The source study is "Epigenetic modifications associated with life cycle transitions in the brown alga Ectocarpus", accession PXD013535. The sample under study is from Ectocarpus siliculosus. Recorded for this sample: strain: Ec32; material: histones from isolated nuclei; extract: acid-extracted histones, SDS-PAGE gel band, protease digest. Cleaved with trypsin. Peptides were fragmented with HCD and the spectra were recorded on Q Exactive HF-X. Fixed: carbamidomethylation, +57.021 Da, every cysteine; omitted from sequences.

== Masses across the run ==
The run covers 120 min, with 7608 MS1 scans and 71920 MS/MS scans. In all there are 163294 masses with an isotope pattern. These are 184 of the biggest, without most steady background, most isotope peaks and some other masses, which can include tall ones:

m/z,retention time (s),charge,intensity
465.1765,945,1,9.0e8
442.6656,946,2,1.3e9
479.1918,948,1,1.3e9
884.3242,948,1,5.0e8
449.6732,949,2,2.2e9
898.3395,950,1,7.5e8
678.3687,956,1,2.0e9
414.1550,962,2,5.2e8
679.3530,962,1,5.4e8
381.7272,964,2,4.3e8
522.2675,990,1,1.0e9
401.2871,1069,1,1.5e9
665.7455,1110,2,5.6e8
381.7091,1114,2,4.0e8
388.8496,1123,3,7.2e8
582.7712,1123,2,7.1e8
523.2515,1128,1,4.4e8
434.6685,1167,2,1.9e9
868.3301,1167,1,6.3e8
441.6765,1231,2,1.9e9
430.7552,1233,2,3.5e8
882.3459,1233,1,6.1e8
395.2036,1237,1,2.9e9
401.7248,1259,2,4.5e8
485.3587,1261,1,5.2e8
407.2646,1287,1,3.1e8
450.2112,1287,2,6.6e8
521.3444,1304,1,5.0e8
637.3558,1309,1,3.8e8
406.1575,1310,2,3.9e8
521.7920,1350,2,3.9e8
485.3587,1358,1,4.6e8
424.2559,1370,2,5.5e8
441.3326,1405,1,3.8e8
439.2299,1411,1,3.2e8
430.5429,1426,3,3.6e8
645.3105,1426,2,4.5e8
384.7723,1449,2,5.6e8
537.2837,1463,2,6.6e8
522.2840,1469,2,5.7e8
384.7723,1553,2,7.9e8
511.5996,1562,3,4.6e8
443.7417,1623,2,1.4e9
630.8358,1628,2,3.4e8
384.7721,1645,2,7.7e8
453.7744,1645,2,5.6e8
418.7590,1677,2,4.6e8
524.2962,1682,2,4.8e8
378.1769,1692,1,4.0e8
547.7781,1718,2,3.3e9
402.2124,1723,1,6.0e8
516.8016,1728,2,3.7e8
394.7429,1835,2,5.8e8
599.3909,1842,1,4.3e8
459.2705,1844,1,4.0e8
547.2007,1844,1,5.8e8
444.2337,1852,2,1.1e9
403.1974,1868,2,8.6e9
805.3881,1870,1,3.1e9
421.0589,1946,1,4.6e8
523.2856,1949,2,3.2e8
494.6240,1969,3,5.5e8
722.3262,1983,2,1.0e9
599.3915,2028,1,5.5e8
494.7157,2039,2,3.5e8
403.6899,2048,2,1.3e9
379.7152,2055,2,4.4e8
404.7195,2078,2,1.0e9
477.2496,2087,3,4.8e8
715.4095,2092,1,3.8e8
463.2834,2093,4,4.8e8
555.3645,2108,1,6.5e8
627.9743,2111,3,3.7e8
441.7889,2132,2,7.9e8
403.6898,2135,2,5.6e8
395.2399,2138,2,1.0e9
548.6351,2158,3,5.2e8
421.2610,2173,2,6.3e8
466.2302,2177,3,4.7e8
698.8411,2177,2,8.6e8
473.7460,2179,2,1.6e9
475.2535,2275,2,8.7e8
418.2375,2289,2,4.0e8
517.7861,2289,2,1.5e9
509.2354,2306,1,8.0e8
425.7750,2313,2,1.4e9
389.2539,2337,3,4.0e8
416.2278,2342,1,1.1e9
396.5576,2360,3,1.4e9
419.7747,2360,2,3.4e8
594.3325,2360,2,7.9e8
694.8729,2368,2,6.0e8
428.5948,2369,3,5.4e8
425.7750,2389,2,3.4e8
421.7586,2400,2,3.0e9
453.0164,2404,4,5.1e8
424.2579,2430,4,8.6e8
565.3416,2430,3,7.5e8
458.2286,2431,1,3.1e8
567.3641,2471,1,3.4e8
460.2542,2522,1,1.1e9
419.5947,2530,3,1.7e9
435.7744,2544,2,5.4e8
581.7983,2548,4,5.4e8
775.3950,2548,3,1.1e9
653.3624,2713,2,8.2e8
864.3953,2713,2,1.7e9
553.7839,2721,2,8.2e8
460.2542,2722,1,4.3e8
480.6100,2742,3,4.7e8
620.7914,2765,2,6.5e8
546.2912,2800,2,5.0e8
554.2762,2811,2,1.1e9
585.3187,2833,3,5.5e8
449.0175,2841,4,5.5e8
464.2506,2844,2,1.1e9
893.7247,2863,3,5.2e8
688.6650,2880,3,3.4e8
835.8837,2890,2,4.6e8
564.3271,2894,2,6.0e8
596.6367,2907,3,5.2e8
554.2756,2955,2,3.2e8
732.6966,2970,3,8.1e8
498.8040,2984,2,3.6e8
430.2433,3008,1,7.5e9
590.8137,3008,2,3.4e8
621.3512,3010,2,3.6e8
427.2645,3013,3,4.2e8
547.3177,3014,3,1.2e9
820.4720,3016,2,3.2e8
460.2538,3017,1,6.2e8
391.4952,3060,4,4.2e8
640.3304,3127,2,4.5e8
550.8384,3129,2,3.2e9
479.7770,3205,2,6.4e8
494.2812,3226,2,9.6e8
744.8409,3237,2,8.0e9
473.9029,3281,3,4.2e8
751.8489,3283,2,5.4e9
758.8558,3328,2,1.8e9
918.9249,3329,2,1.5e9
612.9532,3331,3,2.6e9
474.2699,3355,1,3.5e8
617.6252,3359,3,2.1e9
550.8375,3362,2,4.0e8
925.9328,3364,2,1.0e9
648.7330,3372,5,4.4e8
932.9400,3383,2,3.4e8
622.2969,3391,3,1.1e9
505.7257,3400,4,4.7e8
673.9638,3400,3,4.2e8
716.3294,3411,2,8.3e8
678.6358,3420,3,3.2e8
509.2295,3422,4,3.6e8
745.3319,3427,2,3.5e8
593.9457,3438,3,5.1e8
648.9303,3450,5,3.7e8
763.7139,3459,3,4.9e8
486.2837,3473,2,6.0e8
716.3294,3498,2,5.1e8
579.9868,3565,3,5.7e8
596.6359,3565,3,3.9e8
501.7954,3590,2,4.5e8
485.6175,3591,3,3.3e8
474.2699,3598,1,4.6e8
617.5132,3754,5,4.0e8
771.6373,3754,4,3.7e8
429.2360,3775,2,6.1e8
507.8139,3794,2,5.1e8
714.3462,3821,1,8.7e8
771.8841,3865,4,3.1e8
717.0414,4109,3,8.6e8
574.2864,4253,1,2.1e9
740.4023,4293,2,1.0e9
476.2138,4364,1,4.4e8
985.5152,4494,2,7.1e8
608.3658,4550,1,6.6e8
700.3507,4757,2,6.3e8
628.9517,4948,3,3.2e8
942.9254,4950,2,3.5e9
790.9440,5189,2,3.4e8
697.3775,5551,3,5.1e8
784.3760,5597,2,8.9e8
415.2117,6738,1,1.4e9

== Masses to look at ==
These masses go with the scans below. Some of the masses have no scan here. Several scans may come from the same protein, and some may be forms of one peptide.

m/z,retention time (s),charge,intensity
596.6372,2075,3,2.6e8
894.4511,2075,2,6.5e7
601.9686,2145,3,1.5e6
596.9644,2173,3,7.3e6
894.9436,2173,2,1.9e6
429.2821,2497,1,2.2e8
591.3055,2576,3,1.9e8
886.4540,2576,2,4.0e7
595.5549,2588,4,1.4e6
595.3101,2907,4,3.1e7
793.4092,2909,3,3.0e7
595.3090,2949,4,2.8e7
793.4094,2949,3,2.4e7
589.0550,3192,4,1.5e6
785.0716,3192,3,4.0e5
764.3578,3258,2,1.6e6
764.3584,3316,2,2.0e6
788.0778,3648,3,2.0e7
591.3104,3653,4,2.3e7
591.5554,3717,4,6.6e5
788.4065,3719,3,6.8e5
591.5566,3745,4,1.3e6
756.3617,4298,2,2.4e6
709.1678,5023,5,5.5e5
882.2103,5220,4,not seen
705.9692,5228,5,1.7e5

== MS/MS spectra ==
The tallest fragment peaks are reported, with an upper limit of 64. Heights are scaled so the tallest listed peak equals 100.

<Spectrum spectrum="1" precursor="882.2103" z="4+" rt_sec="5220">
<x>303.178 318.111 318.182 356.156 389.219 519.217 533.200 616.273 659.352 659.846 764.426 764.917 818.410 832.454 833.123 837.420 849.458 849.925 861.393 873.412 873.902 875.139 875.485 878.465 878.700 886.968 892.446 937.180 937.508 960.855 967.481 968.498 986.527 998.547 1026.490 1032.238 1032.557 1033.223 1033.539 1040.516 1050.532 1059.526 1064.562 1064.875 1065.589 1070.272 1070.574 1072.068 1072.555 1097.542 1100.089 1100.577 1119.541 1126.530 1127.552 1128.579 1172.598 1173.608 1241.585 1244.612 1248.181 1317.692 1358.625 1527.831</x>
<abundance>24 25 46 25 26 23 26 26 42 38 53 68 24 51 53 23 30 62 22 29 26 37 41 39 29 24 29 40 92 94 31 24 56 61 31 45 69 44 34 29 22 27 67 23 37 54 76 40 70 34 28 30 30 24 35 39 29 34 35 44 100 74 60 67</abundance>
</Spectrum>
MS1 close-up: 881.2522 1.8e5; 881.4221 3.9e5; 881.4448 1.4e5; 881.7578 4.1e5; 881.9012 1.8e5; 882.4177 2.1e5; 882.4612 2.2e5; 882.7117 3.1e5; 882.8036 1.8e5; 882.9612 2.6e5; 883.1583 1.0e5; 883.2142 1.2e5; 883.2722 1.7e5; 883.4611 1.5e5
Peak identities:
- y13++, 837.420
- y14++ +V, 886.968
- y16++ +AK, 986.527
- y18++ +GV, 1064.562
- y19++ +A, 1100.089
- y22++ +PQA, 1248.181
- y22+++, 832.454
- y23+++ +K, 875.139
- y25+++ +AD, 937.180
- y26+++ +A, 960.855
- y27+++ +L, 998.547
- y28+++ +T, 1032.238
- b3+ +DAM, 318.111
- b5+ +NT, 533.200
- y14-NH3++, 878.465
- y25+++ M+1, 937.508
Best candidate: DAMNTLAADKPQAAGVAKVFYRDIEQLTVYAR (fairly confident)

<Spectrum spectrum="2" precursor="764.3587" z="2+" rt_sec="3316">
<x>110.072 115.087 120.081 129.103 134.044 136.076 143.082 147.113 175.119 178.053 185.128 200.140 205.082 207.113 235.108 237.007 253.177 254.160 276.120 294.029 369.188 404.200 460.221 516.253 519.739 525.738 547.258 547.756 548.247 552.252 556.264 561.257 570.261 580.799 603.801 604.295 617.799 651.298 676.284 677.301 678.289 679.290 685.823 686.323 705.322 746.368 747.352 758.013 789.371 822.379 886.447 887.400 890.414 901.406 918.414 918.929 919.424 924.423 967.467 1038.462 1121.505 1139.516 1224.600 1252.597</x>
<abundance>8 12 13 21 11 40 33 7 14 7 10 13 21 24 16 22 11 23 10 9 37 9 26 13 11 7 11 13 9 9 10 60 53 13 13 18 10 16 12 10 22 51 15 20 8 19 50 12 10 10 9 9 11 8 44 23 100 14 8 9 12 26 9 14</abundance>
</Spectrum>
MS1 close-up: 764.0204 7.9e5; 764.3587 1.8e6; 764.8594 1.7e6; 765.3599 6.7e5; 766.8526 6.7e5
Peak identities:
- y1+ +D, 134.044
- y2+ +A, 205.082
- y3+ +A, 276.120
- y6+ +NTL, 604.295
- y8+ +AM(ox), 822.379
- y10++ +RD, 547.258
- y11++ +L, 603.801
- b2+ +AY, 235.108
- b8+, 924.423
- b9+ +N, 1038.462
- b9++, 519.739
- b10+ +T, 1139.516
- b10++, 570.261
- b11+ +L, 1252.597
- b10-H2O+, 1121.505
- b10-H2O++, 561.257
- b11-H2O++, 617.799
- a2+, 207.113
- a11+, 1224.600
- immonium Y, 136.076
- y10++ M+1, 547.756
Best candidate: AYSLRDAM(ox)NTLAAD (confident)

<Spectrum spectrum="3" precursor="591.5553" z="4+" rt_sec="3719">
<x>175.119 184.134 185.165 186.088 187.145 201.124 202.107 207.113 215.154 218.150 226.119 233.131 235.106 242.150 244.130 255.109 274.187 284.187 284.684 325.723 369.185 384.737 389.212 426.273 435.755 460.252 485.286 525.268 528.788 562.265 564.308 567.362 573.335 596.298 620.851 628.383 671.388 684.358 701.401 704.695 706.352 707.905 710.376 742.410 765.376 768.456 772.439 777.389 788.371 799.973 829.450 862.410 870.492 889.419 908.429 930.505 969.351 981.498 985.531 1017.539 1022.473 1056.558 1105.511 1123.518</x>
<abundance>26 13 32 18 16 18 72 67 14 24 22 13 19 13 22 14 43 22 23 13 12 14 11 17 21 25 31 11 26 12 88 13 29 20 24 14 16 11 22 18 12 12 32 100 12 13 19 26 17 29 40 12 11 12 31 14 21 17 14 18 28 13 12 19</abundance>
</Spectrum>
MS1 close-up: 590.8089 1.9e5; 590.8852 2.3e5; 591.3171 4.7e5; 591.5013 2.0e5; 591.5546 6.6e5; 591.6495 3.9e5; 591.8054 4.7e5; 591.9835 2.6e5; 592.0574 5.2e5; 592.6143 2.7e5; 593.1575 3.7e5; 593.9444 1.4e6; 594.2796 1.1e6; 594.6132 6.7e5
Peak identities:
- y2+ +AK, 218.150
- y8+, 742.410
- y9++ +K, 435.755
- y10+ +D, 985.531
- y11+ +A, 1056.558
- y11++, 528.788
- y12++ +A, 564.308
- y13++ +L, 620.851
- y21+++, 710.376
- b2+ +AY, 235.106
- b6+, 706.352
- b7+ +A, 777.389
- b8+ +M, 908.429
- b9+ +N, 1022.473
- b10+ +T, 1123.518
- b10++, 562.265
- y2-NH3+, 201.124
- b10-H2O+, 1105.511
- a2+, 207.113
- int(DK), 244.130
- int(PQ(deam)AAGV), 525.268
Best candidate: AYSLRDAMNTLAADKPQ(deam)AAGVAK (fairly confident)

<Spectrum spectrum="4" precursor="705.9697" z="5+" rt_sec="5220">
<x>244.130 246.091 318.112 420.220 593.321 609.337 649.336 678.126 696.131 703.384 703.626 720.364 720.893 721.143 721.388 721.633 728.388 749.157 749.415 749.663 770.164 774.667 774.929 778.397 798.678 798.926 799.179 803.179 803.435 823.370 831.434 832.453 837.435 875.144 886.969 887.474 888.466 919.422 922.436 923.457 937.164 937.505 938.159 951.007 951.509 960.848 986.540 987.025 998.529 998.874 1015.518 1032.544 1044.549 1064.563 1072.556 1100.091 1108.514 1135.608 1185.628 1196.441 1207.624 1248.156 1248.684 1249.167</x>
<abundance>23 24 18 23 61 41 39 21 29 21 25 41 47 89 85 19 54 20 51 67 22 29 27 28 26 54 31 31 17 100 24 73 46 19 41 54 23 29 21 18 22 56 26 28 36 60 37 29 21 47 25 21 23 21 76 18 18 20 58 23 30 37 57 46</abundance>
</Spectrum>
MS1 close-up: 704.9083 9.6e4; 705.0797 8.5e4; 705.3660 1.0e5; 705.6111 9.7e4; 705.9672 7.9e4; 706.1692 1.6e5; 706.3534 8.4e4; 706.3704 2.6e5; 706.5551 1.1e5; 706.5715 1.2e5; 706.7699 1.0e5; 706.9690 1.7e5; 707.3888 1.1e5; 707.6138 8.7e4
The same neutral mass as scan 1, in a different charge state and at about the same time. The peaks in common include that scan's y18++, y19++, y22++, y22+++, y23+++, y25+++, y26+++ and y27+++.
Peak identities:
- y5+, 609.337
- y10+, 1207.624
- y13++ +FYR, 837.435
- y14++ +V, 886.969
- y15++ +K, 951.007
- y16++ +A, 986.540
- y18++ +GV, 1064.563
- y19++ +A, 1100.091
- y20++ +A, 1135.608
- y22++ +PQ, 1248.156
- y22+++, 832.453
- y23+++ +K, 875.144
- y25+++ +AD, 937.164
- y26+++ +A, 960.848
- y27+++ +L, 998.529
- b3+ +DAM, 318.112
- y14++ M+1, 887.474
- y25+++ M+1, 937.505
- y15++ M+1, 951.509
Best candidate: DAMNTLAADKPQAAGVAKVFYRDIEQLTVYAR (fairly confident)

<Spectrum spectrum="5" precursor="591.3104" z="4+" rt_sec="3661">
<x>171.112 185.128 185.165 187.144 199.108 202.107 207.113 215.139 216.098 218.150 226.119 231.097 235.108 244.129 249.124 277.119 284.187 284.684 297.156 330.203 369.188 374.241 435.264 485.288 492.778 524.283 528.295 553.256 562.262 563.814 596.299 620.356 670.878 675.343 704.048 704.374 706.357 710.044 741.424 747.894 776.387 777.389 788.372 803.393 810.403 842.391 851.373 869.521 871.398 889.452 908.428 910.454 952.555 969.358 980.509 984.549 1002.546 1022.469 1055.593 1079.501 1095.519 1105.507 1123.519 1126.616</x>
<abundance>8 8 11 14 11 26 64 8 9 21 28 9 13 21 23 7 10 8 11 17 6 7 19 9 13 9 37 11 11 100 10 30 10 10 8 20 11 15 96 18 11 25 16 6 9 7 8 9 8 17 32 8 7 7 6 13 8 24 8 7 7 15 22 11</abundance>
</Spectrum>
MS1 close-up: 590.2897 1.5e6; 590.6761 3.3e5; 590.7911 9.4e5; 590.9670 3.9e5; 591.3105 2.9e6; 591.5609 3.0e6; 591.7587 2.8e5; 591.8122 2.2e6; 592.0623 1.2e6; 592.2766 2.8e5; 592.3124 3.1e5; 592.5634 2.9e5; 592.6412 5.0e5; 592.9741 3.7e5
Relative to scan 3, this peptide measures about 0.98 Da lighter. The peaks in common include that scan's b2+, b6+, b7+, b8+, b9+, b10+, b10++ and y2+. Moved by the same mass, divided by the ion's charge: that scan's y8+ to 741.424, y9++ to 435.264, y10+ to 984.549, y11+ to 1055.593, y11++ to 528.295.
Peak identities:
- y2+ +AK, 218.150
- y4+ +GV, 374.241
- y8+, 741.424
- y9+ +K, 869.521
- y9++, 435.264
- y10+ +D, 984.549
- y10++, 492.778
- y11+ +A, 1055.593
- y11++, 528.295
- y12+ +A, 1126.616
- y12++, 563.814
- y13++ +L, 620.356
- y14++ +T, 670.878
- y21+++, 710.044
- b2+ +AY, 235.108
- b6+, 706.357
- b7+ +A, 777.389
- b8+ +M, 908.428
- b9+ +N, 1022.469
- b10+ +T, 1123.519
- b10++, 562.262
- b10-H2O+, 1105.507
- b10-H2O++, 553.256
- a2+, 207.113
- a10+, 1095.519
- int(VA), 171.112
- int(LA), 185.128
- int(TL-CO), 187.144
- int(TL), 215.139
- int(NT), 216.098
- int(PQ), 226.119
- int(DK), 244.129
- int(PQA), 297.156
- int(PQAAGV), 524.283
Best candidate: AYSLRDAMNTLAADKPQAAGVAK (confident)

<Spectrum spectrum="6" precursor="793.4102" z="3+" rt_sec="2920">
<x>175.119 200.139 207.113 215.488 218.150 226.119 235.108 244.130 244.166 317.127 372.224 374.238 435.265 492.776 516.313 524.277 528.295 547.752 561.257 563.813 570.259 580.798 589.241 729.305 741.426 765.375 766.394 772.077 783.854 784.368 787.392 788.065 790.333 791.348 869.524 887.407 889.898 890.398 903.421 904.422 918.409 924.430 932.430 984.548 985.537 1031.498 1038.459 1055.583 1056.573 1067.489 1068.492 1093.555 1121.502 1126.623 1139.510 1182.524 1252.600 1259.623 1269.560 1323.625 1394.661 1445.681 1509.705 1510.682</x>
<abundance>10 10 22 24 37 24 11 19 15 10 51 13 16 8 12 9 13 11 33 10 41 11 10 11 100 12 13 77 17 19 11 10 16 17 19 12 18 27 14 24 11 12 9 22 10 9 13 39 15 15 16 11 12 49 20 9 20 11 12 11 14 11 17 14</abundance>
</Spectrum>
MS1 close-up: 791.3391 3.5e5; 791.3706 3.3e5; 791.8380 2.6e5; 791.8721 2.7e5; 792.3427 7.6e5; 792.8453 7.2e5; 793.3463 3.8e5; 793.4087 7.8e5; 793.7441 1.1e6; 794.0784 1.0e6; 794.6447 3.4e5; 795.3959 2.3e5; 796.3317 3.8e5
Compared with scan 5, the neutral mass is about 16.00 Da heavier. Shared peaks include that scan's y9+, y9++, y10+, y10++, y11+, y11++, y12+ and y12++. Moved by the same mass, divided by the ion's charge: that scan's b8+ to 924.430, b9+ to 1038.459, b10+ to 1139.510, b10++ to 570.259.
Peak identities:
- y2+ +AK, 218.150
- y4+ +GV, 374.238
- y6+ +AA, 516.313
- y8+ +PQ, 741.426
- y9+ +K, 869.524
- y9++, 435.265
- y10+ +D, 984.548
- y10++, 492.776
- y11+ +A, 1055.583
- y11++, 528.295
- y12+ +A, 1126.623
- y12++, 563.813
- b2+ +AY, 235.108
- b8+, 924.430
- b9+ +N, 1038.459
- b10+ +T, 1139.510
- b10++, 570.259
- b11+ +L, 1252.600
- b12+ +A, 1323.625
- b13+ +A, 1394.661
- b14+ +D, 1509.705
- b20++, 1031.498
- y2-H2O+, 200.139
- b10-H2O+, 1121.502
- b10-H2O++, 561.257
- a2+, 207.113
- precursor-CH4SO+++, 772.077
- precursor-H2O+++, 787.392
- int(PQ), 226.119
- int(DK), 244.130
Best candidate: AYSLRDAM(ox)NTLAADKPQAAGVAK (confident)

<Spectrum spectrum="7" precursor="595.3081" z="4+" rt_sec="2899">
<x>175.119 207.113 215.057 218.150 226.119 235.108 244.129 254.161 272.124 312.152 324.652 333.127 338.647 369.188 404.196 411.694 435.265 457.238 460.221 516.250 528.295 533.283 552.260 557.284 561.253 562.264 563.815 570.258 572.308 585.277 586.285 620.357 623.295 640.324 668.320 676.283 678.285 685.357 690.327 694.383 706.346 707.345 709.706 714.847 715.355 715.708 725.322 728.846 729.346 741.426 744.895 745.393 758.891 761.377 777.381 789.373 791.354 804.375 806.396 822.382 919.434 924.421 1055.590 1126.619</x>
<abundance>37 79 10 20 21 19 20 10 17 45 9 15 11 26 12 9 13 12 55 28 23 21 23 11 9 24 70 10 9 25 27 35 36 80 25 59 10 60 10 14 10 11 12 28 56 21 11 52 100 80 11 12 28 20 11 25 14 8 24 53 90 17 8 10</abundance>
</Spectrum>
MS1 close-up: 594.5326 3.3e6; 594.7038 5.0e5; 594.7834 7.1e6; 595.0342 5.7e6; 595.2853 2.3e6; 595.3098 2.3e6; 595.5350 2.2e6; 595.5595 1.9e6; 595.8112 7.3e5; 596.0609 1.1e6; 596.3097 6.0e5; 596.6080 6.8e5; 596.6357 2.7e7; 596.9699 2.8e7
The same neutral mass as scan 6, in a different charge state and at about the same time. Recurring here: that scan's b10++, y2+, y8+, y9++, y11+, y11++, y12+ and y12++.
Peak identities:
- y2+ +AK, 218.150
- y8+, 741.426
- y9++ +K, 435.265
- y11+ +AD, 1055.590
- y11++, 528.295
- y12+ +A, 1126.619
- y12++, 563.815
- y13++ +L, 620.357
- b2+ +AY, 235.108
- b6+, 706.346
- b7+ +A, 777.381
- b8+ +M(ox), 924.421
- b10++ +NT, 570.258
- b10-H2O++, 561.253
- a2+, 207.113
Best candidate: AYSLRDAM(ox)NTLAADKPQAAGVAK (fairly confident)

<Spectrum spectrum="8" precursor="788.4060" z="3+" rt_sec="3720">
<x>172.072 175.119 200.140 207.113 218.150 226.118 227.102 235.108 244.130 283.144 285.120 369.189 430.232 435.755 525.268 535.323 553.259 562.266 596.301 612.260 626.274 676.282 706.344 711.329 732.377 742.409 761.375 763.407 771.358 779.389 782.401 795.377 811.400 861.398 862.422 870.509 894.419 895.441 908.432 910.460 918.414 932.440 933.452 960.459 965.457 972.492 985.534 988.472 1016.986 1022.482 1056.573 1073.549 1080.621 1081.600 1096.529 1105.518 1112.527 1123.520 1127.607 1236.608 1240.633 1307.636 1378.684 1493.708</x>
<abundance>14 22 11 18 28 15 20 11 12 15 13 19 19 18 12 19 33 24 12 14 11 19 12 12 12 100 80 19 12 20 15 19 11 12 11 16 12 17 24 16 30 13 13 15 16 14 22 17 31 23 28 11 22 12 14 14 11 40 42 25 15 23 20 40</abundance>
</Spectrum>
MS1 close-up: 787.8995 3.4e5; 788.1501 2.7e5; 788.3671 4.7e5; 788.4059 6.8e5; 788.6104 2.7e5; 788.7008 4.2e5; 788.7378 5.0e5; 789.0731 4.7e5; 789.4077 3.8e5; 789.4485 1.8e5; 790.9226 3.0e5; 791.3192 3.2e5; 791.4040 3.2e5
Same neutral mass as scan 3, at another charge and at about the same time. The peaks in common include that scan's b9+, b10+, b10++, y2+, y8+, y9++, y10+ and y11+.
Peak identities:
- y2+ +AK, 218.150
- y8+, 742.409
- y9+ +K, 870.509
- y9++, 435.755
- y10+ +D, 985.534
- y11+ +A, 1056.573
- y12+ +A, 1127.607
- b2+ +AY, 235.108
- b6+, 706.344
- b8+ +AM, 908.432
- b9+ +N, 1022.482
- b10+ +T, 1123.520
- b10++, 562.266
- b11+ +L, 1236.608
- b12+ +A, 1307.636
- b13+ +A, 1378.684
- b14+ +D, 1493.708
- b15++ +K, 811.400
- b21++, 1073.549
- y2-H2O+, 200.140
- b10-H2O+, 1105.518
- b10-H2O++, 553.259
- a2+, 207.113
- precursor-H2O+++, 782.401
- int(PQ(deam)), 227.102
- int(DK), 244.130
- int(PQ(deam)AAGV), 525.268
Best candidate: AYSLRDAMNTLAADKPQ(deam)AAGVAK (fairly confident)

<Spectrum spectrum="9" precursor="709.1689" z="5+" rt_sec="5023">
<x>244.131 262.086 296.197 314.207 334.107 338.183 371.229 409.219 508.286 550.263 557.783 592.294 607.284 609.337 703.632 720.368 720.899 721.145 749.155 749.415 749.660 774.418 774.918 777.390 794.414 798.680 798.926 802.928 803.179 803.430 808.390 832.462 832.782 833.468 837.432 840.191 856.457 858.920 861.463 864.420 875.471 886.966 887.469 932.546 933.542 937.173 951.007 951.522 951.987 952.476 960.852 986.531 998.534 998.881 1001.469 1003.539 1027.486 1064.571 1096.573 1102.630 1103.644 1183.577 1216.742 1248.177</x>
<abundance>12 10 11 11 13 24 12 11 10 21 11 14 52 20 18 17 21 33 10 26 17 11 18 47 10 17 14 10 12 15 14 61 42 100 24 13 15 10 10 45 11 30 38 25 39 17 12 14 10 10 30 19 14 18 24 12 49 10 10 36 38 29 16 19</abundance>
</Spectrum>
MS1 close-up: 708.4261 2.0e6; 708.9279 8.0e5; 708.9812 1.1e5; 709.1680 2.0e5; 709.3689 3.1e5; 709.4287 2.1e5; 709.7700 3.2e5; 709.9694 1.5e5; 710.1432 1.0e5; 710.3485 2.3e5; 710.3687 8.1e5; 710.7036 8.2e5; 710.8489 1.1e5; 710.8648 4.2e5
Relative to scan 4, the neutral mass is about 16.00 Da heavier. Shared peaks include scan 4's y15++, y16++, y18++, y22++, y22+++, y25+++, y26+++ and y27+++. Moved by the same mass: scan 4's b3+ to 334.107.
Peak identities:
- y3+ +YAR, 409.219
- y4+ +V, 508.286
- y5+ +T, 609.337
- y13++, 837.432
- y14++ +V, 886.966
- y15++ +K, 951.007
- y16++ +A, 986.531
- y18++ +GV, 1064.571
- y22++, 1248.177
- y22+++, 832.462
- y25+++ +ADK, 937.173
- y26+++ +A, 960.852
- y27+++ +L, 998.534
- b3+ +DAM(ox), 334.107
- y7-NH3+, 833.468
- int(LTV-H2O), 296.197
- int(LTV), 314.207
- y14++ M+1, 887.469
Best candidate: DAM(ox)NTLAADKPQAAGVAKVFYRDIEQLTVYAR (fairly confident)

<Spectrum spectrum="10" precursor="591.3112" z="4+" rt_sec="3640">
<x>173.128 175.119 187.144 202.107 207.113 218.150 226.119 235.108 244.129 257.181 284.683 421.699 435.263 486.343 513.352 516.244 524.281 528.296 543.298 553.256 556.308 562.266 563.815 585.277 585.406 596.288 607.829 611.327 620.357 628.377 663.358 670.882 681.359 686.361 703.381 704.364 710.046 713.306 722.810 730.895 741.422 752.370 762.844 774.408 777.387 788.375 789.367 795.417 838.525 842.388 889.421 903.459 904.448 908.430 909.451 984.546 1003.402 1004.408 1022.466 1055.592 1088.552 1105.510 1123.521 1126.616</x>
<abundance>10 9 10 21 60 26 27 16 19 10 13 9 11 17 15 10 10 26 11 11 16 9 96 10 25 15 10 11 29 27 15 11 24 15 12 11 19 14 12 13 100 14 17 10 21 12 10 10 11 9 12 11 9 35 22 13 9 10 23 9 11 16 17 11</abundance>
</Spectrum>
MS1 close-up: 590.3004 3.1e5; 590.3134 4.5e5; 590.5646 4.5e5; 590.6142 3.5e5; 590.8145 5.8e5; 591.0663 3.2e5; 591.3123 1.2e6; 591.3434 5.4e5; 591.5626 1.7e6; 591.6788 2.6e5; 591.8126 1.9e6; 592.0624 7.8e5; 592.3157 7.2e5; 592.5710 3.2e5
The same precursor as scan 5 and at about the same time. Shared peaks include that scan's y10+, y11+, y11++, y12+, y12++, y13++, y14++ and y21+++.
Peak identities:
- y2+ +AK, 218.150
- y8+, 741.422
- y9++ +K, 435.263
- y10+ +D, 984.546
- y11+ +A, 1055.592
- y11++, 528.296
- y12+ +A, 1126.616
- y12++, 563.815
- y13++ +L, 620.357
- y14++ +T, 670.882
- y21+++, 710.046
- b2+ +AY, 235.108
- b7+, 777.387
- b8+ +M, 908.430
- b9+ +N, 1022.466
- b10+ +T, 1123.521
- b10++, 562.266
- b10-H2O+, 1105.510
- b10-H2O++, 553.256
- a2+, 207.113
- int(PQ), 226.119
- int(DK), 244.129
- int(PQAAGV), 524.281
Best candidate: AYSLRDAMNTLAADKPQAAGVAK (confident)

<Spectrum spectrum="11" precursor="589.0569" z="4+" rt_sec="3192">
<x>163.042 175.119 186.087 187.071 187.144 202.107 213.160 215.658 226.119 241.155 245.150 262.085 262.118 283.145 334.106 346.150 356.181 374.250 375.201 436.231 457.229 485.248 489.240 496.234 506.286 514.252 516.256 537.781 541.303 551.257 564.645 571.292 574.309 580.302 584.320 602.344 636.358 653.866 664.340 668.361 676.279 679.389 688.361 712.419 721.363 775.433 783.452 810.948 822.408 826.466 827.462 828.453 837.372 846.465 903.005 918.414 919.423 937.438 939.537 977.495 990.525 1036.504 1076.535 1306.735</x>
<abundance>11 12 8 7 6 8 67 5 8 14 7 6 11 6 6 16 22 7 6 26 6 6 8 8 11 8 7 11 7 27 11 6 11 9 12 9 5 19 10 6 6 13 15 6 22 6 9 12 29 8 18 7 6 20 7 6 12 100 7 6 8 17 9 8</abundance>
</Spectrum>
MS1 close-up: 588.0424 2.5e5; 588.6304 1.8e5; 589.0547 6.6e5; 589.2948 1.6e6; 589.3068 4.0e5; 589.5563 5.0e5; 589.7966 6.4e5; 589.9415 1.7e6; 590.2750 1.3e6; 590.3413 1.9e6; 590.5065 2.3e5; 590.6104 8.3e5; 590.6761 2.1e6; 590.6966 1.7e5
Compared with scan 9, this peptide measures about 1188.61 Da lighter. The peaks in common include scan 9's b3+. Moved by the same mass, divided by the ion's charge: scan 9's y22++ to 653.866 (y12++ here), y26+++ to 564.645 (y16+++ here), y27+++ to 602.344 (y17+++ here).
Peak identities:
- y1+ +R, 175.119
- y3+ +FY, 485.248
- y4+ +V, 584.320
- y5+ +K, 712.419
- y6+ +A, 783.452
- y8+ +GV, 939.537
- y10++ +AA, 541.303
- y12+ +PQ, 1306.735
- y12++, 653.866
- y14++ +DK, 775.433
- y15++ +A, 810.948
- y16++ +A, 846.465
- y16+++, 564.645
- y17++ +L, 903.005
- y17+++, 602.344
- b2+ +DA, 187.071
- b3+ +M(ox), 334.106
Best candidate: DAM(ox)NTLAADKPQAAGVAKVFYR (confident)

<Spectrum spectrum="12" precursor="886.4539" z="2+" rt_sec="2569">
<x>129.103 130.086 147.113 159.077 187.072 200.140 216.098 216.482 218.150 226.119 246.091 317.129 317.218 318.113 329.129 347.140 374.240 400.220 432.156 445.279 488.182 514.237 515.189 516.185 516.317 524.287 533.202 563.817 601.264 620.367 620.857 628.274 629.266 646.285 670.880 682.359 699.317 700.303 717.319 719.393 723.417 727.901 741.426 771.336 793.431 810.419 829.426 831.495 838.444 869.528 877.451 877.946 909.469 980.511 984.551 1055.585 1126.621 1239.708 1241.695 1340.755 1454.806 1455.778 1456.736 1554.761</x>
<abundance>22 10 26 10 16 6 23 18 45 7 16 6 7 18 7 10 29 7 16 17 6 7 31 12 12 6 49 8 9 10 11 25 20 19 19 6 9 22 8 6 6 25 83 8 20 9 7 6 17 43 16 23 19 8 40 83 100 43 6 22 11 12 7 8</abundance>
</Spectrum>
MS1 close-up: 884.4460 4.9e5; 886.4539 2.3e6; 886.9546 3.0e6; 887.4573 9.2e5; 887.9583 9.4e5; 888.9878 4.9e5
Against scan 5, this peptide measures about 590.32 Da lighter. The peaks in common include scan 5's y4+, y8+, y9+, y10+, y11+, y12+, y12++ and y14++. Shifted by that mass: scan 5's b7+ to 187.072 (b2+ here), b8+ to 318.113 (b3+ here), b9+ to 432.156 (b4+ here), b10+ to 533.202 (b5+ here).
Peak identities:
- y1+ +K, 147.113
- y2+ +A, 218.150
- y3+ +V, 317.218
- y4+ +G, 374.240
- y5+ +A, 445.279
- y6+ +A, 516.317
- y8+ +PQ, 741.426
- y9+ +K, 869.528
- y10+ +D, 984.551
- y11+ +A, 1055.585
- y12+ +A, 1126.621
- y12++, 563.817
- y13+ +L, 1239.708
- y14+ +T, 1340.755
- y14++, 670.880
- y15+ +N, 1454.806
- y15++, 727.901
- y16++ +M, 793.431
- b2+ +DA, 187.072
- b3+ +M, 318.113
- b4+ +N, 432.156
- b5+ +T, 533.202
- b6+ +L, 646.285
- b7+ +A, 717.319
- b16+, 1554.761
- y1-H2O+, 129.103
- y1-NH3+, 130.086
- y2-H2O+, 200.140
- y15-NH3++, 719.393
- b5-H2O+, 515.189
- b6-H2O+, 628.274
- b6-NH3+, 629.266
- b7-H2O+, 699.317
- b7-NH3+, 700.303
- b8-NH3+, 771.336
- a2+, 159.077
- precursor-H2O++, 877.451
- precursor-NH3++, 877.946
- int(NT), 216.098
- int(PQ), 226.119
- int(MN), 246.091
- int(AMN), 317.129
- int(MNT-H2O), 329.129
- int(MNT), 347.140
- int(NTLA), 400.220
- int(PQAAGV), 524.287
Best candidate: DAMNTLAADKPQAAGVAK (confident)

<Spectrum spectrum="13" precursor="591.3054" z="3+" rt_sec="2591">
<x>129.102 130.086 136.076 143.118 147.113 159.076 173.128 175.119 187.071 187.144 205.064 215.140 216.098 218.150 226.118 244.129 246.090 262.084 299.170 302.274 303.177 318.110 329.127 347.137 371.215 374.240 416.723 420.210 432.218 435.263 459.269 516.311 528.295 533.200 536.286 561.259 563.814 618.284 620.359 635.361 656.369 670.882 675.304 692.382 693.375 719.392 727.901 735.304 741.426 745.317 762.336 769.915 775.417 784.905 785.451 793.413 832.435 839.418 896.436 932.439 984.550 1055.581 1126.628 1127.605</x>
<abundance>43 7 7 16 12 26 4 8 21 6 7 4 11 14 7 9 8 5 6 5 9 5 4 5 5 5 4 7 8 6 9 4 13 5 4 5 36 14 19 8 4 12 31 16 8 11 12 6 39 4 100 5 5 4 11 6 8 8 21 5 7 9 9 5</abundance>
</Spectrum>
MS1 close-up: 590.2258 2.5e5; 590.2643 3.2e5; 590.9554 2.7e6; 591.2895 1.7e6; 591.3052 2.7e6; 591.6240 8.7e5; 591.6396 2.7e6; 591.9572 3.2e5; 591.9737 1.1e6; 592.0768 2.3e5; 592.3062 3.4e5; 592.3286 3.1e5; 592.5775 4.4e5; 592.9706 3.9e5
The same neutral mass as scan 12, at another charge and at about the same time. Recurring here: that scan's y8+, y10+, y11+, y12+, y12++, y14++, y15++ and y16++.
Peak identities:
- y1+ +K, 147.113
- y2+ +A, 218.150
- y4+ +GV, 374.240
- y6+ +AA, 516.311
- y8+ +PQ, 741.426
- y8++, 371.215
- y9++ +K, 435.263
- y10+ +D, 984.550
- y11+ +A, 1055.581
- y11++, 528.295
- y12+ +A, 1126.628
- y12++, 563.814
- y13++ +L, 620.359
- y14++ +T, 670.882
- y15++ +N, 727.901
- y16++ +M, 793.413
- b2+ +DA, 187.071
- b3+ +M, 318.110
- b5+ +NT, 533.200
- y1-H2O+, 129.102
- y1-NH3+, 130.086
- y15-NH3++, 719.392
- y16-NH3++, 784.905
- a2+, 159.076
- int(AAGV), 299.170
- int(MNT-H2O), 329.127
- int(MNT), 347.137
Best candidate: DAMNTLAADKPQAAGVAK (confident)

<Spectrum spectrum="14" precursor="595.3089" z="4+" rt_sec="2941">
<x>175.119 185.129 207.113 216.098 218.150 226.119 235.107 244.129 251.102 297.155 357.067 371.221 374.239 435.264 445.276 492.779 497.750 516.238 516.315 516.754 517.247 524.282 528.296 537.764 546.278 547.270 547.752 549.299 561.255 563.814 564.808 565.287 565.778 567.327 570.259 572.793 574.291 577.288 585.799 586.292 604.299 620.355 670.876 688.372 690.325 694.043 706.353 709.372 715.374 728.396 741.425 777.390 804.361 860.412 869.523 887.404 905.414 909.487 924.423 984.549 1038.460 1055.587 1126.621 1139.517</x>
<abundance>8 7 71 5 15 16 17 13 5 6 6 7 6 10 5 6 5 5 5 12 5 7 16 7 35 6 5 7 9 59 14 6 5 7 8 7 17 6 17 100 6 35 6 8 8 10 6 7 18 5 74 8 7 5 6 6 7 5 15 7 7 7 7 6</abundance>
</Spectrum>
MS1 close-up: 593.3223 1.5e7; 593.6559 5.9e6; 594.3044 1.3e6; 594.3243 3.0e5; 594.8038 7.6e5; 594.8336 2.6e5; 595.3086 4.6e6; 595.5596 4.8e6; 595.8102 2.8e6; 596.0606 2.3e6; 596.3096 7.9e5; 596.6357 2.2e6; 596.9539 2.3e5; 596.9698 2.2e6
Same neutral mass as scan 6, at another charge and at about the same time. Recurring here: scan 6's y9+, y9++, y10+, y10++, y11+, y11++, y12+ and y12++.
Peak identities:
- y2+ +AK, 218.150
- y4+ +GV, 374.239
- y5+ +A, 445.276
- y6+ +A, 516.315
- y8+ +PQ, 741.425
- y8++, 371.221
- y9+ +K, 869.523
- y9++, 435.264
- y10+ +D, 984.549
- y10++, 492.779
- y11+ +A, 1055.587
- y11++, 528.296
- y12+ +A, 1126.621
- y12++, 563.814
- y13++ +L, 620.355
- y14++ +T, 670.876
- y21+++, 715.374
- b2+ +AY, 235.107
- b6+, 706.353
- b7+ +A, 777.390
- b8+ +M(ox), 924.423
- b9+ +N, 1038.460
- b10+ +T, 1139.517
- b10++, 570.259
- b5-NH3+, 574.291
- b10-H2O++, 561.255
- a2+, 207.113
- int(LA), 185.129
- int(NT), 216.098
- int(PQ), 226.119
- int(DK), 244.129
- int(YS), 251.102
- int(PQA), 297.155
- int(PQAAGV), 524.282
Best candidate: AYSLRDAM(ox)NTLAADKPQAAGVAK (confident)

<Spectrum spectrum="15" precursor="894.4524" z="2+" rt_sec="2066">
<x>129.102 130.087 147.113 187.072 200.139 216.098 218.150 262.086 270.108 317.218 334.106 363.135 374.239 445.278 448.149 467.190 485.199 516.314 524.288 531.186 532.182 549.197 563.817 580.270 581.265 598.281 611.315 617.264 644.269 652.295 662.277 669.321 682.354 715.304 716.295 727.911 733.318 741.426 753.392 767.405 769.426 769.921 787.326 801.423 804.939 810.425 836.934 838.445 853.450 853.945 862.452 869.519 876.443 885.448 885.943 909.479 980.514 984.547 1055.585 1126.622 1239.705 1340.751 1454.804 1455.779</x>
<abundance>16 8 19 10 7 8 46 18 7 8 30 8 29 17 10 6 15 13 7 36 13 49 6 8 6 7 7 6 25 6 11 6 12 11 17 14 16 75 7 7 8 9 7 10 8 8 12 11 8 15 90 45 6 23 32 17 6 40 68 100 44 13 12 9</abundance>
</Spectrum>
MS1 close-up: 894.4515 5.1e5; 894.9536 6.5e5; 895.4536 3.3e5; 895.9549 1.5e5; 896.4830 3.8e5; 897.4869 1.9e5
Against scan 13, the neutral mass is about 16.00 Da heavier. The peaks in common include that scan's y2+, y4+, y6+, y8+, y10+, y11+, y12+ and y12++. Moved by the same mass, divided by the ion's charge: scan 13's b3+ to 334.106, b5+ to 549.197, y16++ to 801.423.
Peak identities:
- y1+ +K, 147.113
- y2+ +A, 218.150
- y3+ +V, 317.218
- y4+ +G, 374.239
- y5+ +A, 445.278
- y6+ +A, 516.314
- y8+ +PQ, 741.426
- y9+ +K, 869.519
- y10+ +D, 984.547
- y11+ +A, 1055.585
- y12+ +A, 1126.622
- y12++, 563.817
- y13+ +L, 1239.705
- y14+ +T, 1340.751
- y15+ +N, 1454.804
- y16++ +M(ox), 801.423
- y17++ +A, 836.934
- b2+ +DA, 187.072
- b3+ +M(ox), 334.106
- b4+ +N, 448.149
- b5+ +T, 549.197
- b6+ +L, 662.277
- b7+ +A, 733.318
- y1-H2O+, 129.102
- y1-NH3+, 130.087
- y2-H2O+, 200.139
- y16-CH4SO++, 769.426
- y17-CH4SO++, 804.939
- b3-CH4SO+, 270.108
- b5-CH4SO+, 485.199
- b5-H2O+, 531.186
- b6-CH4SO+, 598.281
- b6-H2O+, 644.269
- b7-CH4SO+, 669.321
- b7-H2O+, 715.304
- b7-NH3+, 716.295
- b8-NH3+, 787.326
- precursor-CH4SO++, 862.452
- precursor-H2O++, 885.448
- precursor-NH3++, 885.943
- int(NT), 216.098
- int(M(ox)N), 262.086
- int(M(ox)NT), 363.135
- y16-CH4SO++ M+1, 769.921
Best candidate: DAM(ox)NTLAADKPQAAGVAK (confident)

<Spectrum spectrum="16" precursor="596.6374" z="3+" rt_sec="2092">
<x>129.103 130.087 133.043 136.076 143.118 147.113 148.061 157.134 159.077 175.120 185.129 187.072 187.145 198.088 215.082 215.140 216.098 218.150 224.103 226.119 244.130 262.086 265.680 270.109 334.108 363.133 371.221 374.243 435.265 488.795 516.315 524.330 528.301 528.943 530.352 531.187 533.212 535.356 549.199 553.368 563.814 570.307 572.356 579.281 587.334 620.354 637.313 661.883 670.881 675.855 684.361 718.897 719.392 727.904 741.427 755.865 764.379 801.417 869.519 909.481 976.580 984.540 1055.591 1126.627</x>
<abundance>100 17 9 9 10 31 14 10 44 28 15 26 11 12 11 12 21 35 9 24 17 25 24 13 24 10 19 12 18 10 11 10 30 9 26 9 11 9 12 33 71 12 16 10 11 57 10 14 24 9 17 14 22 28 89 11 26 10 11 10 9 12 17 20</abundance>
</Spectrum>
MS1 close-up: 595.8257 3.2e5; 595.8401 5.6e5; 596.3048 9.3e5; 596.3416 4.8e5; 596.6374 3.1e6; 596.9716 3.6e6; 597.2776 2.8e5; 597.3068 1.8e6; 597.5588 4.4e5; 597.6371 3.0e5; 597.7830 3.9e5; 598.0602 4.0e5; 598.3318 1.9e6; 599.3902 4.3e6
Same neutral mass as scan 15, at another charge and at about the same time. Shared peaks include scan 15's y6+, y8+, y9+, y10+, y11+, y12+, y12++ and y16++.
Peak identities:
- y1+ +K, 147.113
- y2+ +A, 218.150
- y4+ +GV, 374.243
- y6+ +AA, 516.315
- y8+ +PQ, 741.427
- y8++, 371.221
- y9+ +K, 869.519
- y9++, 435.265
- y10+ +D, 984.540
- y11+ +A, 1055.591
- y11++, 528.301
- y12+ +A, 1126.627
- y12++, 563.814
- y13++ +L, 620.354
- y14++ +T, 670.881
- y15++ +N, 727.904
- y16++ +M(ox), 801.417
- b2+ +DA, 187.072
- b3+ +M(ox), 334.108
- b5+ +NT, 549.199
- y1-H2O+, 129.103
- y1-NH3+, 130.087
- y14-H2O++, 661.883
- y15-H2O++, 718.897
- y15-NH3++, 719.392
- b3-CH4SO+, 270.109
- b5-H2O+, 531.187
- a2+, 159.077
- int(LA-CO), 157.134
- int(LA), 185.129
- int(TL-CO), 187.145
- int(NT-H2O), 198.088
- int(TL), 215.140
- int(NT), 216.098
- int(PQ), 226.119
- int(DK), 244.130
- int(M(ox)N), 262.086
- int(M(ox)NT), 363.133
Best candidate: DAM(ox)NTLAADKPQAAGVAK (confident)

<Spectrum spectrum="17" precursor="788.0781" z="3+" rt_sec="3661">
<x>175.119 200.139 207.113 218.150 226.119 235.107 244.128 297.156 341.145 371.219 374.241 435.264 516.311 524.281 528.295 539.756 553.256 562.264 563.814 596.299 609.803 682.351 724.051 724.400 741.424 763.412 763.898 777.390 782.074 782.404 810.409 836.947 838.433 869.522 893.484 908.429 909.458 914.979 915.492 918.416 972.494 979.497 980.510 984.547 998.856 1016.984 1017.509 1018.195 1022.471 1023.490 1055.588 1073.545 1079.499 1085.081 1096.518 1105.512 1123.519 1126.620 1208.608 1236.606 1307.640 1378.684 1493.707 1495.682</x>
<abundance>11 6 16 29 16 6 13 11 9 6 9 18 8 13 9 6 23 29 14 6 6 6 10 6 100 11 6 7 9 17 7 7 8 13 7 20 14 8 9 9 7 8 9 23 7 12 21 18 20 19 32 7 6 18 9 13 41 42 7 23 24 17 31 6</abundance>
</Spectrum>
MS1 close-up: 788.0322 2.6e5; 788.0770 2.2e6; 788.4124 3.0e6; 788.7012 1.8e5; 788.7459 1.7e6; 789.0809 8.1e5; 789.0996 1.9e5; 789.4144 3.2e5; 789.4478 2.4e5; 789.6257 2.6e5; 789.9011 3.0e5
Same neutral mass as scan 5, in a different charge state and at about the same time. The peaks in common include scan 5's y8+, y9+, y9++, y10+, y11+, y11++, y12+ and y12++.
Peak identities:
- y2+ +AK, 218.150
- y4+ +GV, 374.241
- y6+ +AA, 516.311
- y8+ +PQ, 741.424
- y8++, 371.219
- y9+ +K, 869.522
- y9++, 435.264
- y10+ +D, 984.547
- y11+ +A, 1055.588
- y11++, 528.295
- y12+ +A, 1126.620
- y12++, 563.814
- b2+ +AY, 235.107
- b7+, 777.390
- b8+ +M, 908.429
- b9+ +N, 1022.471
- b10+ +T, 1123.519
- b10++, 562.264
- b11+ +L, 1236.606
- b12+ +A, 1307.640
- b13+ +A, 1378.684
- b14+ +D, 1493.707
- y2-H2O+, 200.139
- y8-NH3+, 724.400
- b10-H2O+, 1105.512
- b10-H2O++, 553.256
- b11-H2O++, 609.803
- a2+, 207.113
- a11+, 1208.608
- precursor-H2O+++, 782.074
- precursor-NH3+++, 782.404
- int(PQ), 226.119
- int(DK), 244.128
- int(PQA), 297.156
- int(PQAAGV), 524.281
Best candidate: AYSLRDAMNTLAADKPQAAGVAK (confident)

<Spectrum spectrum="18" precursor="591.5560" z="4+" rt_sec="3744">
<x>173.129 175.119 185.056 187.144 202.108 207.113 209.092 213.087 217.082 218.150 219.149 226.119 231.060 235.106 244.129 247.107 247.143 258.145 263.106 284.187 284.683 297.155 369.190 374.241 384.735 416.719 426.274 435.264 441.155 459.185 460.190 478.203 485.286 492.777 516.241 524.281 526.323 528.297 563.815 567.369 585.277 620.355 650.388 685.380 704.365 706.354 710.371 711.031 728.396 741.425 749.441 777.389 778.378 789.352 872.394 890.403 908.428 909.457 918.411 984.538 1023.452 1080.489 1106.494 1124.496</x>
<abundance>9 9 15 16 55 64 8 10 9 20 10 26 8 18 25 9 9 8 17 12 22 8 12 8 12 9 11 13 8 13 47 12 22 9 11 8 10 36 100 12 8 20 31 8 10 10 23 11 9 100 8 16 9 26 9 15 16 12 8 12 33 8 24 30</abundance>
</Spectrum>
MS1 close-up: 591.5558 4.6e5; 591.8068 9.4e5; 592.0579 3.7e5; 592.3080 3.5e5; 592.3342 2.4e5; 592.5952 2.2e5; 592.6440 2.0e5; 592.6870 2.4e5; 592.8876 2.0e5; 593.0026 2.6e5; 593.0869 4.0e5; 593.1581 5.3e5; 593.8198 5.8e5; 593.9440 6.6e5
The same neutral mass as scan 8, in a different charge state and at about the same time. A modification may sit on another residue here, which would move the fragments between the two sites. Shared peaks include scan 8's b2+, b6+, b8+ and y2+.
Peak identities:
- y2+ +AK, 218.150
- y4+ +GV, 374.241
- y8+, 741.425
- y9++ +K, 435.264
- y10+ +D, 984.538
- y10++, 492.777
- y11++ +A, 528.297
- y12++ +A, 563.815
- y13++ +L, 620.355
- y15++ +N(deam)T, 728.396
- y21+++, 710.371
- b2+ +AY, 235.106
- b6+, 706.354
- b7+ +A, 777.389
- b8+ +M, 908.428
- b9+ +N(deam), 1023.452
- b10+ +T, 1124.496
- b10-H2O+, 1106.494
- a2+, 207.113
- int(N(deam)T), 217.082
- int(PQ), 226.119
- int(DK), 244.129
- int(PQA), 297.155
- int(PQAAGV), 524.281
Best candidate: AYSLRDAMN(deam)TLAADKPQAAGVAK (confident)

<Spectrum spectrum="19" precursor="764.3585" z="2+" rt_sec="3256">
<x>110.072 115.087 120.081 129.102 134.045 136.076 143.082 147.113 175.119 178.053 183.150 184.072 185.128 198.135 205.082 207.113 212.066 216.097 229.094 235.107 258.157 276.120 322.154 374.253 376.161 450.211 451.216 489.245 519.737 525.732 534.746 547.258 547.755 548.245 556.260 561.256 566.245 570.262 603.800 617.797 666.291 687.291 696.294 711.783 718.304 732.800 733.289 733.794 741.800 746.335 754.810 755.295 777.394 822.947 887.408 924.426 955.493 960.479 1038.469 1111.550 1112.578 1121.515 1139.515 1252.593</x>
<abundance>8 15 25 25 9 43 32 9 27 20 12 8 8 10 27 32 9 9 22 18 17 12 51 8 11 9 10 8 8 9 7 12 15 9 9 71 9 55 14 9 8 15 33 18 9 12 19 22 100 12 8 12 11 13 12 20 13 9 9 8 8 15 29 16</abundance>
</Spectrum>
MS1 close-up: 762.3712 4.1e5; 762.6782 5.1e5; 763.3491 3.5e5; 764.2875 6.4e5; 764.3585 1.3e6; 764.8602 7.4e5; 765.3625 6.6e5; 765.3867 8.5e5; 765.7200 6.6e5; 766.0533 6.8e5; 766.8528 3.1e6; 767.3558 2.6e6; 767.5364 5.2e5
Same precursor as scan 2. Recurring here: scan 2's b10+, b10++, b11+, y1+, y2+, y3+, y10++ and y11++.
Peak identities:
- y1+ +D, 134.045
- y2+ +A, 205.082
- y3+ +A, 276.120
- y10++, 547.258
- y11++ +L, 603.800
- b2+ +AY, 235.107
- b7+, 777.394
- b8+ +M(ox), 924.426
- b9+ +N, 1038.469
- b9++, 519.737
- b10+ +T, 1139.515
- b10++, 570.262
- b11+ +L, 1252.593
- b10-H2O+, 1121.515
- b10-H2O++, 561.256
- b11-H2O++, 617.797
- a2+, 207.113
- immonium Y, 136.076
- y10++ M+1, 547.755
Best candidate: AYSLRDAM(ox)NTLAAD (confident)

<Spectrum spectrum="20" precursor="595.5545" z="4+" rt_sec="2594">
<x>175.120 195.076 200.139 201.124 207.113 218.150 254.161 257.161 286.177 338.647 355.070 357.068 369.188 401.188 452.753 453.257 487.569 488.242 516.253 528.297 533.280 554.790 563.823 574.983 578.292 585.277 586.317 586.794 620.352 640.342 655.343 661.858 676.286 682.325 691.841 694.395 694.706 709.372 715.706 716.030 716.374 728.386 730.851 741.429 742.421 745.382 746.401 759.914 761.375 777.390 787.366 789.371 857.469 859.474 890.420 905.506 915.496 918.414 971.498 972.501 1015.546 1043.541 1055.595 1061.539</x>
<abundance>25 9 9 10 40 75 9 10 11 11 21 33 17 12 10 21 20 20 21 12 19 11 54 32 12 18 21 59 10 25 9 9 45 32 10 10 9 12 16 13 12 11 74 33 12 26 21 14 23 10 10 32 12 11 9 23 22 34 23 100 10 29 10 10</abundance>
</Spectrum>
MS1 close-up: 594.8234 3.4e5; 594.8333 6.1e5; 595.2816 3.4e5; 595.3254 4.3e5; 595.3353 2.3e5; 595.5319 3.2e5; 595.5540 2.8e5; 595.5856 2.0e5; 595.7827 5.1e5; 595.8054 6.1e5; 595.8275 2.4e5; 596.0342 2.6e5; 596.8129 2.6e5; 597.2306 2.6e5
Against scan 6, the neutral mass is about 0.98 Da heavier. The peaks in common include scan 6's y2+, y8+, y11+, y11++ and y12++.
Peak identities:
- y2+ +AK, 218.150
- y8+, 741.429
- y11+ +ADK, 1055.595
- y11++, 528.297
- y12++ +A, 563.823
- y13++ +L, 620.352
- y15++ +N(deam)T, 728.386
- y21+++, 715.706
- b7+, 777.390
- y2-H2O+, 200.139
- y2-NH3+, 201.124
- a2+, 207.113
- int(TLA), 286.177
Best candidate: AYSLRDAM(ox)N(deam)TLAADKPQAAGVAK (leaning)

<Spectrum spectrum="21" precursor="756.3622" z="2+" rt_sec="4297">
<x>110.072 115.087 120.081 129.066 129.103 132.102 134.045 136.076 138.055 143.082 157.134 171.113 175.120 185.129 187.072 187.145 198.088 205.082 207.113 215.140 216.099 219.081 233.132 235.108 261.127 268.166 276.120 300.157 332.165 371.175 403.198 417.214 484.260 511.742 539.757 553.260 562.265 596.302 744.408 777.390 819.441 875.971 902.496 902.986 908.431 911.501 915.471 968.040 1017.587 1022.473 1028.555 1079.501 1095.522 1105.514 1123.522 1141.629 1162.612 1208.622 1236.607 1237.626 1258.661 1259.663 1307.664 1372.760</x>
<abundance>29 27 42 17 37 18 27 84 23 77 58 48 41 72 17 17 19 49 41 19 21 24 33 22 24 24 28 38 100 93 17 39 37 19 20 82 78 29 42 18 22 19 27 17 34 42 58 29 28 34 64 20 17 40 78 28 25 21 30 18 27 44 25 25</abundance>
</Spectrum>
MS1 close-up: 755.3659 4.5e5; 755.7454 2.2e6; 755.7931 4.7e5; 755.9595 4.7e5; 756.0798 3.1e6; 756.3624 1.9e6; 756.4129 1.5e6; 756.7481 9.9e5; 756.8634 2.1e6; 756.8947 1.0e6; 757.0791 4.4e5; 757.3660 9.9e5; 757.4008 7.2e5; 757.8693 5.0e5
Relative to scan 19, this peptide measures about 15.99 Da lighter. Shared peaks include scan 19's b2+, b7+, y1+, y2+ and y3+. Shifted by that mass, divided by the ion's charge: that scan's b8+ to 908.431, b9+ to 1022.473, b9++ to 511.742, b10+ to 1123.522, b10++ to 562.265.
Peak identities:
- y1+ +D, 134.045
- y2+ +A, 205.082
- y3+ +A, 276.120
- b2+ +AY, 235.108
- b7+, 777.390
- b8+ +M, 908.431
- b9+ +N, 1022.473
- b9++, 511.742
- b10+ +T, 1123.522
- b10++, 562.265
- b11+ +L, 1236.607
- y2-H2O+, 187.072
- b4-H2O+, 417.214
- b10-H2O+, 1105.514
- b10-H2O++, 553.260
- a2+, 207.113
- a10+, 1095.522
- immonium Y, 136.076
Best candidate: AYSLRDAMNTLAAD (confident)

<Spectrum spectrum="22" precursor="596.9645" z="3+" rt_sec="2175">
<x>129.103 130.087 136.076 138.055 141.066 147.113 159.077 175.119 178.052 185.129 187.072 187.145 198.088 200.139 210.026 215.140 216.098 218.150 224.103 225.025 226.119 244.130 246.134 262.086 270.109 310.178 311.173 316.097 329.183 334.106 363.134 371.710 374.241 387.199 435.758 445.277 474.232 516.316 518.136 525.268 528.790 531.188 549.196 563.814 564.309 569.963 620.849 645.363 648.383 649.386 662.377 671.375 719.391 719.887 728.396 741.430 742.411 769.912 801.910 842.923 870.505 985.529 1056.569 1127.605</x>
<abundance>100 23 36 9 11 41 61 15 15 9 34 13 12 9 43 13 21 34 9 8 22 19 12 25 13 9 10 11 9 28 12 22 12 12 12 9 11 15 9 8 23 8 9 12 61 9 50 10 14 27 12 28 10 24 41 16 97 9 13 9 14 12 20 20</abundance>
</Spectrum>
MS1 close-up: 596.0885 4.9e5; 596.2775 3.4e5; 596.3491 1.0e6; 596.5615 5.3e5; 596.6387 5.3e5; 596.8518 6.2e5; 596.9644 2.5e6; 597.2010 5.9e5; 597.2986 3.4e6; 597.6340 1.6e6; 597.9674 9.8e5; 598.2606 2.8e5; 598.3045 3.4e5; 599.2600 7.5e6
Against scan 16, this peptide measures about 0.98 Da heavier. The peaks in common include scan 16's b2+, b3+, b5+, y1+, y2+, y4+ and y6+. Shifted by that mass, divided by the ion's charge: scan 16's y8+ to 742.411, y8++ to 371.710, y9+ to 870.505, y9++ to 435.758, y10+ to 985.529.
Peak identities:
- y1+ +K, 147.113
- y2+ +A, 218.150
- y4+ +GV, 374.241
- y5+ +A, 445.277
- y6+ +A, 516.316
- y7+ +Q(deam), 645.363
- y8+ +P, 742.411
- y8++, 371.710
- y9+ +K, 870.505
- y9++, 435.758
- y10+ +D, 985.529
- y11+ +A, 1056.569
- y11++, 528.790
- y12+ +A, 1127.605
- y12++, 564.309
- y13++ +L, 620.849
- y14++ +T, 671.375
- y15++ +N, 728.396
- y16++ +M(ox), 801.910
- b2+ +DA, 187.072
- b3+ +M(ox), 334.106
- b5+ +NT, 549.196
- y1-H2O+, 129.103
- y1-NH3+, 130.087
- y2-H2O+, 200.139
- y14-H2O++, 662.377
- y15-H2O++, 719.391
- y15-NH3++, 719.887
- y16-CH4SO++, 769.912
- b3-CH4SO+, 270.109
- b3-H2O+, 316.097
- b5-H2O+, 531.188
- a2+, 159.077
- int(LA), 185.129
- int(TL-CO), 187.145
- int(NT-H2O), 198.088
- int(TL), 215.140
- int(NT), 216.098
- int(DK), 244.130
- int(M(ox)N), 262.086
- int(NTL-H2O), 311.173
- int(NTL), 329.183
- int(M(ox)NT), 363.134
- int(PQ(deam)AAGV), 525.268
Best candidate: DAM(ox)NTLAADKPQ(deam)AAGVAK (confident)

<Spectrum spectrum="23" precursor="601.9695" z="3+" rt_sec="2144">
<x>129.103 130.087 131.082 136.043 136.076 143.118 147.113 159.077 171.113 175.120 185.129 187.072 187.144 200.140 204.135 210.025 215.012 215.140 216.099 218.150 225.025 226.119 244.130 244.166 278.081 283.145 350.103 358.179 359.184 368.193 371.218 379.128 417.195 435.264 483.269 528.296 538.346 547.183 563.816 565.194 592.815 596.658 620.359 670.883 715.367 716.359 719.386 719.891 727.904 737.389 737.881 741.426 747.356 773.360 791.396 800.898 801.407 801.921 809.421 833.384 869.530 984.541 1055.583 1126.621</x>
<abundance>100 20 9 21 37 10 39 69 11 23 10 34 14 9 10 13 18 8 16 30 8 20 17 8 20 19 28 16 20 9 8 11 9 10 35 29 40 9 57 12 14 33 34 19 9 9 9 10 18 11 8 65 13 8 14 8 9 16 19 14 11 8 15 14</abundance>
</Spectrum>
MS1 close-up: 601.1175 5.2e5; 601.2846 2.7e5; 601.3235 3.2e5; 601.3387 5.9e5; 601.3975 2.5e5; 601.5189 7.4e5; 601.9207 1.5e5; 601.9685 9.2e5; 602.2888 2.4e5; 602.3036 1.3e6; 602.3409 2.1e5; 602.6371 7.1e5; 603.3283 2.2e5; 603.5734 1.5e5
Relative to scan 13, the neutral mass is about 31.99 Da heavier. Shared peaks include that scan's y10+, y11+, y11++, y12+, y12++, y13++, y14++ and y15++. Shifted by that mass, divided by the ion's charge: that scan's b3+ to 350.103, b5+ to 565.194, y16++ to 809.421.
Peak identities:
- y1+ +K, 147.113
- y2+ +A, 218.150
- y8+, 741.426
- y8++, 371.218
- y9+ +K, 869.530
- y9++, 435.264
- y10+ +D, 984.541
- y11+ +A, 1055.583
- y11++, 528.296
- y12+ +A, 1126.621
- y12++, 563.816
- y13++ +L, 620.359
- y14++ +T, 670.883
- y15++ +N, 727.904
- y16++ +M(diox), 809.421
- b2+ +DA, 187.072
- b3+ +M(diox), 350.103
- b5+ +NT, 565.194
- y1-H2O+, 129.103
- y1-NH3+, 130.087
- y2-H2O+, 200.140
- y15-NH3++, 719.386
- y16-NH3++, 800.898
- b5-H2O+, 547.183
- a2+, 159.077
- int(VA-CO), 143.118
- int(VA), 171.113
- int(LA), 185.129
- int(TL-CO), 187.144
- int(TL), 215.140
- int(NT), 216.099
- int(PQ), 226.119
- int(DK), 244.130
- int(M(diox)N), 278.081
- int(PQAA), 368.193
- int(M(diox)NT), 379.128
- y15-NH3++ M+1, 719.891
- y16-NH3++ M+1, 801.407
Best candidate: DAM(diox)NTLAADKPQAAGVAK (fairly confident)

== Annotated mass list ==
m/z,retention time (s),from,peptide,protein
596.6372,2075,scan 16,DAM(ox)NTLAADKPQAAGVAK,Extrinsic protein in photosystem II (D8LUC2)
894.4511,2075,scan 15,DAM(ox)NTLAADKPQAAGVAK,Extrinsic protein in photosystem II (D8LUC2)
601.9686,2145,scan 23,DAM(diox)NTLAADKPQAAGVAK,Extrinsic protein in photosystem II (D8LUC2)
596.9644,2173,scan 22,DAM(ox)NTLAADKPQ(deam)AAGVAK,Extrinsic protein in photosystem II (D8LUC2)
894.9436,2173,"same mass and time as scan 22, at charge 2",DAM(ox)NTLAADKPQ(deam)AAGVAK,Extrinsic protein in photosystem II (D8LUC2)
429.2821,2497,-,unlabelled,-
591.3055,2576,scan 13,DAMNTLAADKPQAAGVAK,Extrinsic protein in photosystem II (D8LUC2)
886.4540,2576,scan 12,DAMNTLAADKPQAAGVAK,Extrinsic protein in photosystem II (D8LUC2)
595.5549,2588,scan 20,AYSLRDAM(ox)N(deam)TLAADKPQAAGVAK (uncertain),"Extrinsic protein in photosystem II (D8LUC2), if the peptide is right"
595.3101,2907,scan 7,AYSLRDAM(ox)NTLAADKPQAAGVAK,Extrinsic protein in photosystem II (D8LUC2)
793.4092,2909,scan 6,AYSLRDAM(ox)NTLAADKPQAAGVAK,Extrinsic protein in photosystem II (D8LUC2)
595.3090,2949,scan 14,AYSLRDAM(ox)NTLAADKPQAAGVAK,Extrinsic protein in photosystem II (D8LUC2)
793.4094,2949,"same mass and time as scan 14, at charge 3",AYSLRDAM(ox)NTLAADKPQAAGVAK,Extrinsic protein in photosystem II (D8LUC2)
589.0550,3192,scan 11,DAM(ox)NTLAADKPQAAGVAKVFYR,Extrinsic protein in photosystem II (D8LUC2)
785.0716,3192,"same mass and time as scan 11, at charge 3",DAM(ox)NTLAADKPQAAGVAKVFYR,Extrinsic protein in photosystem II (D8LUC2)
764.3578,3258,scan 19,AYSLRDAM(ox)NTLAAD,Extrinsic protein in photosystem II (D8LUC2)
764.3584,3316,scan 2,AYSLRDAM(ox)NTLAAD,Extrinsic protein in photosystem II (D8LUC2)
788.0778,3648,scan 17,AYSLRDAMNTLAADKPQAAGVAK,Extrinsic protein in photosystem II (D8LUC2)
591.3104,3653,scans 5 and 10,AYSLRDAMNTLAADKPQAAGVAK,Extrinsic protein in photosystem II (D8LUC2)
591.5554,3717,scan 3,AYSLRDAMNTLAADKPQ(deam)AAGVAK,Extrinsic protein in photosystem II (D8LUC2)
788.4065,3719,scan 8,AYSLRDAMNTLAADKPQ(deam)AAGVAK,Extrinsic protein in photosystem II (D8LUC2)
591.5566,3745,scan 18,AYSLRDAMN(deam)TLAADKPQAAGVAK,Extrinsic protein in photosystem II (D8LUC2)
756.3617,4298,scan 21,AYSLRDAMNTLAAD,Extrinsic protein in photosystem II (D8LUC2)
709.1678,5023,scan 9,DAM(ox)NTLAADKPQAAGVAKVFYRDIEQLTVYAR,Extrinsic protein in photosystem II (D8LUC2)
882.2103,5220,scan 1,DAMNTLAADKPQAAGVAKVFYRDIEQLTVYAR,Extrinsic protein in photosystem II (D8LUC2)
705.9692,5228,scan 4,DAMNTLAADKPQAAGVAKVFYRDIEQLTVYAR,Extrinsic protein in photosystem II (D8LUC2)

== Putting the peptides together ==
- Scans 1, 2, 3, 4, 5, 6, 7, 8, 9, 10, 11, 12, 13, 14, 15, 16, 17, 18, 19, 21, 22 and 23: 5 peptides of Extrinsic protein in photosystem II (Esi_0099_0089, D8LUC2). These scans cover residues 152-188 of its 213 residues. Scan 20 may belong here too.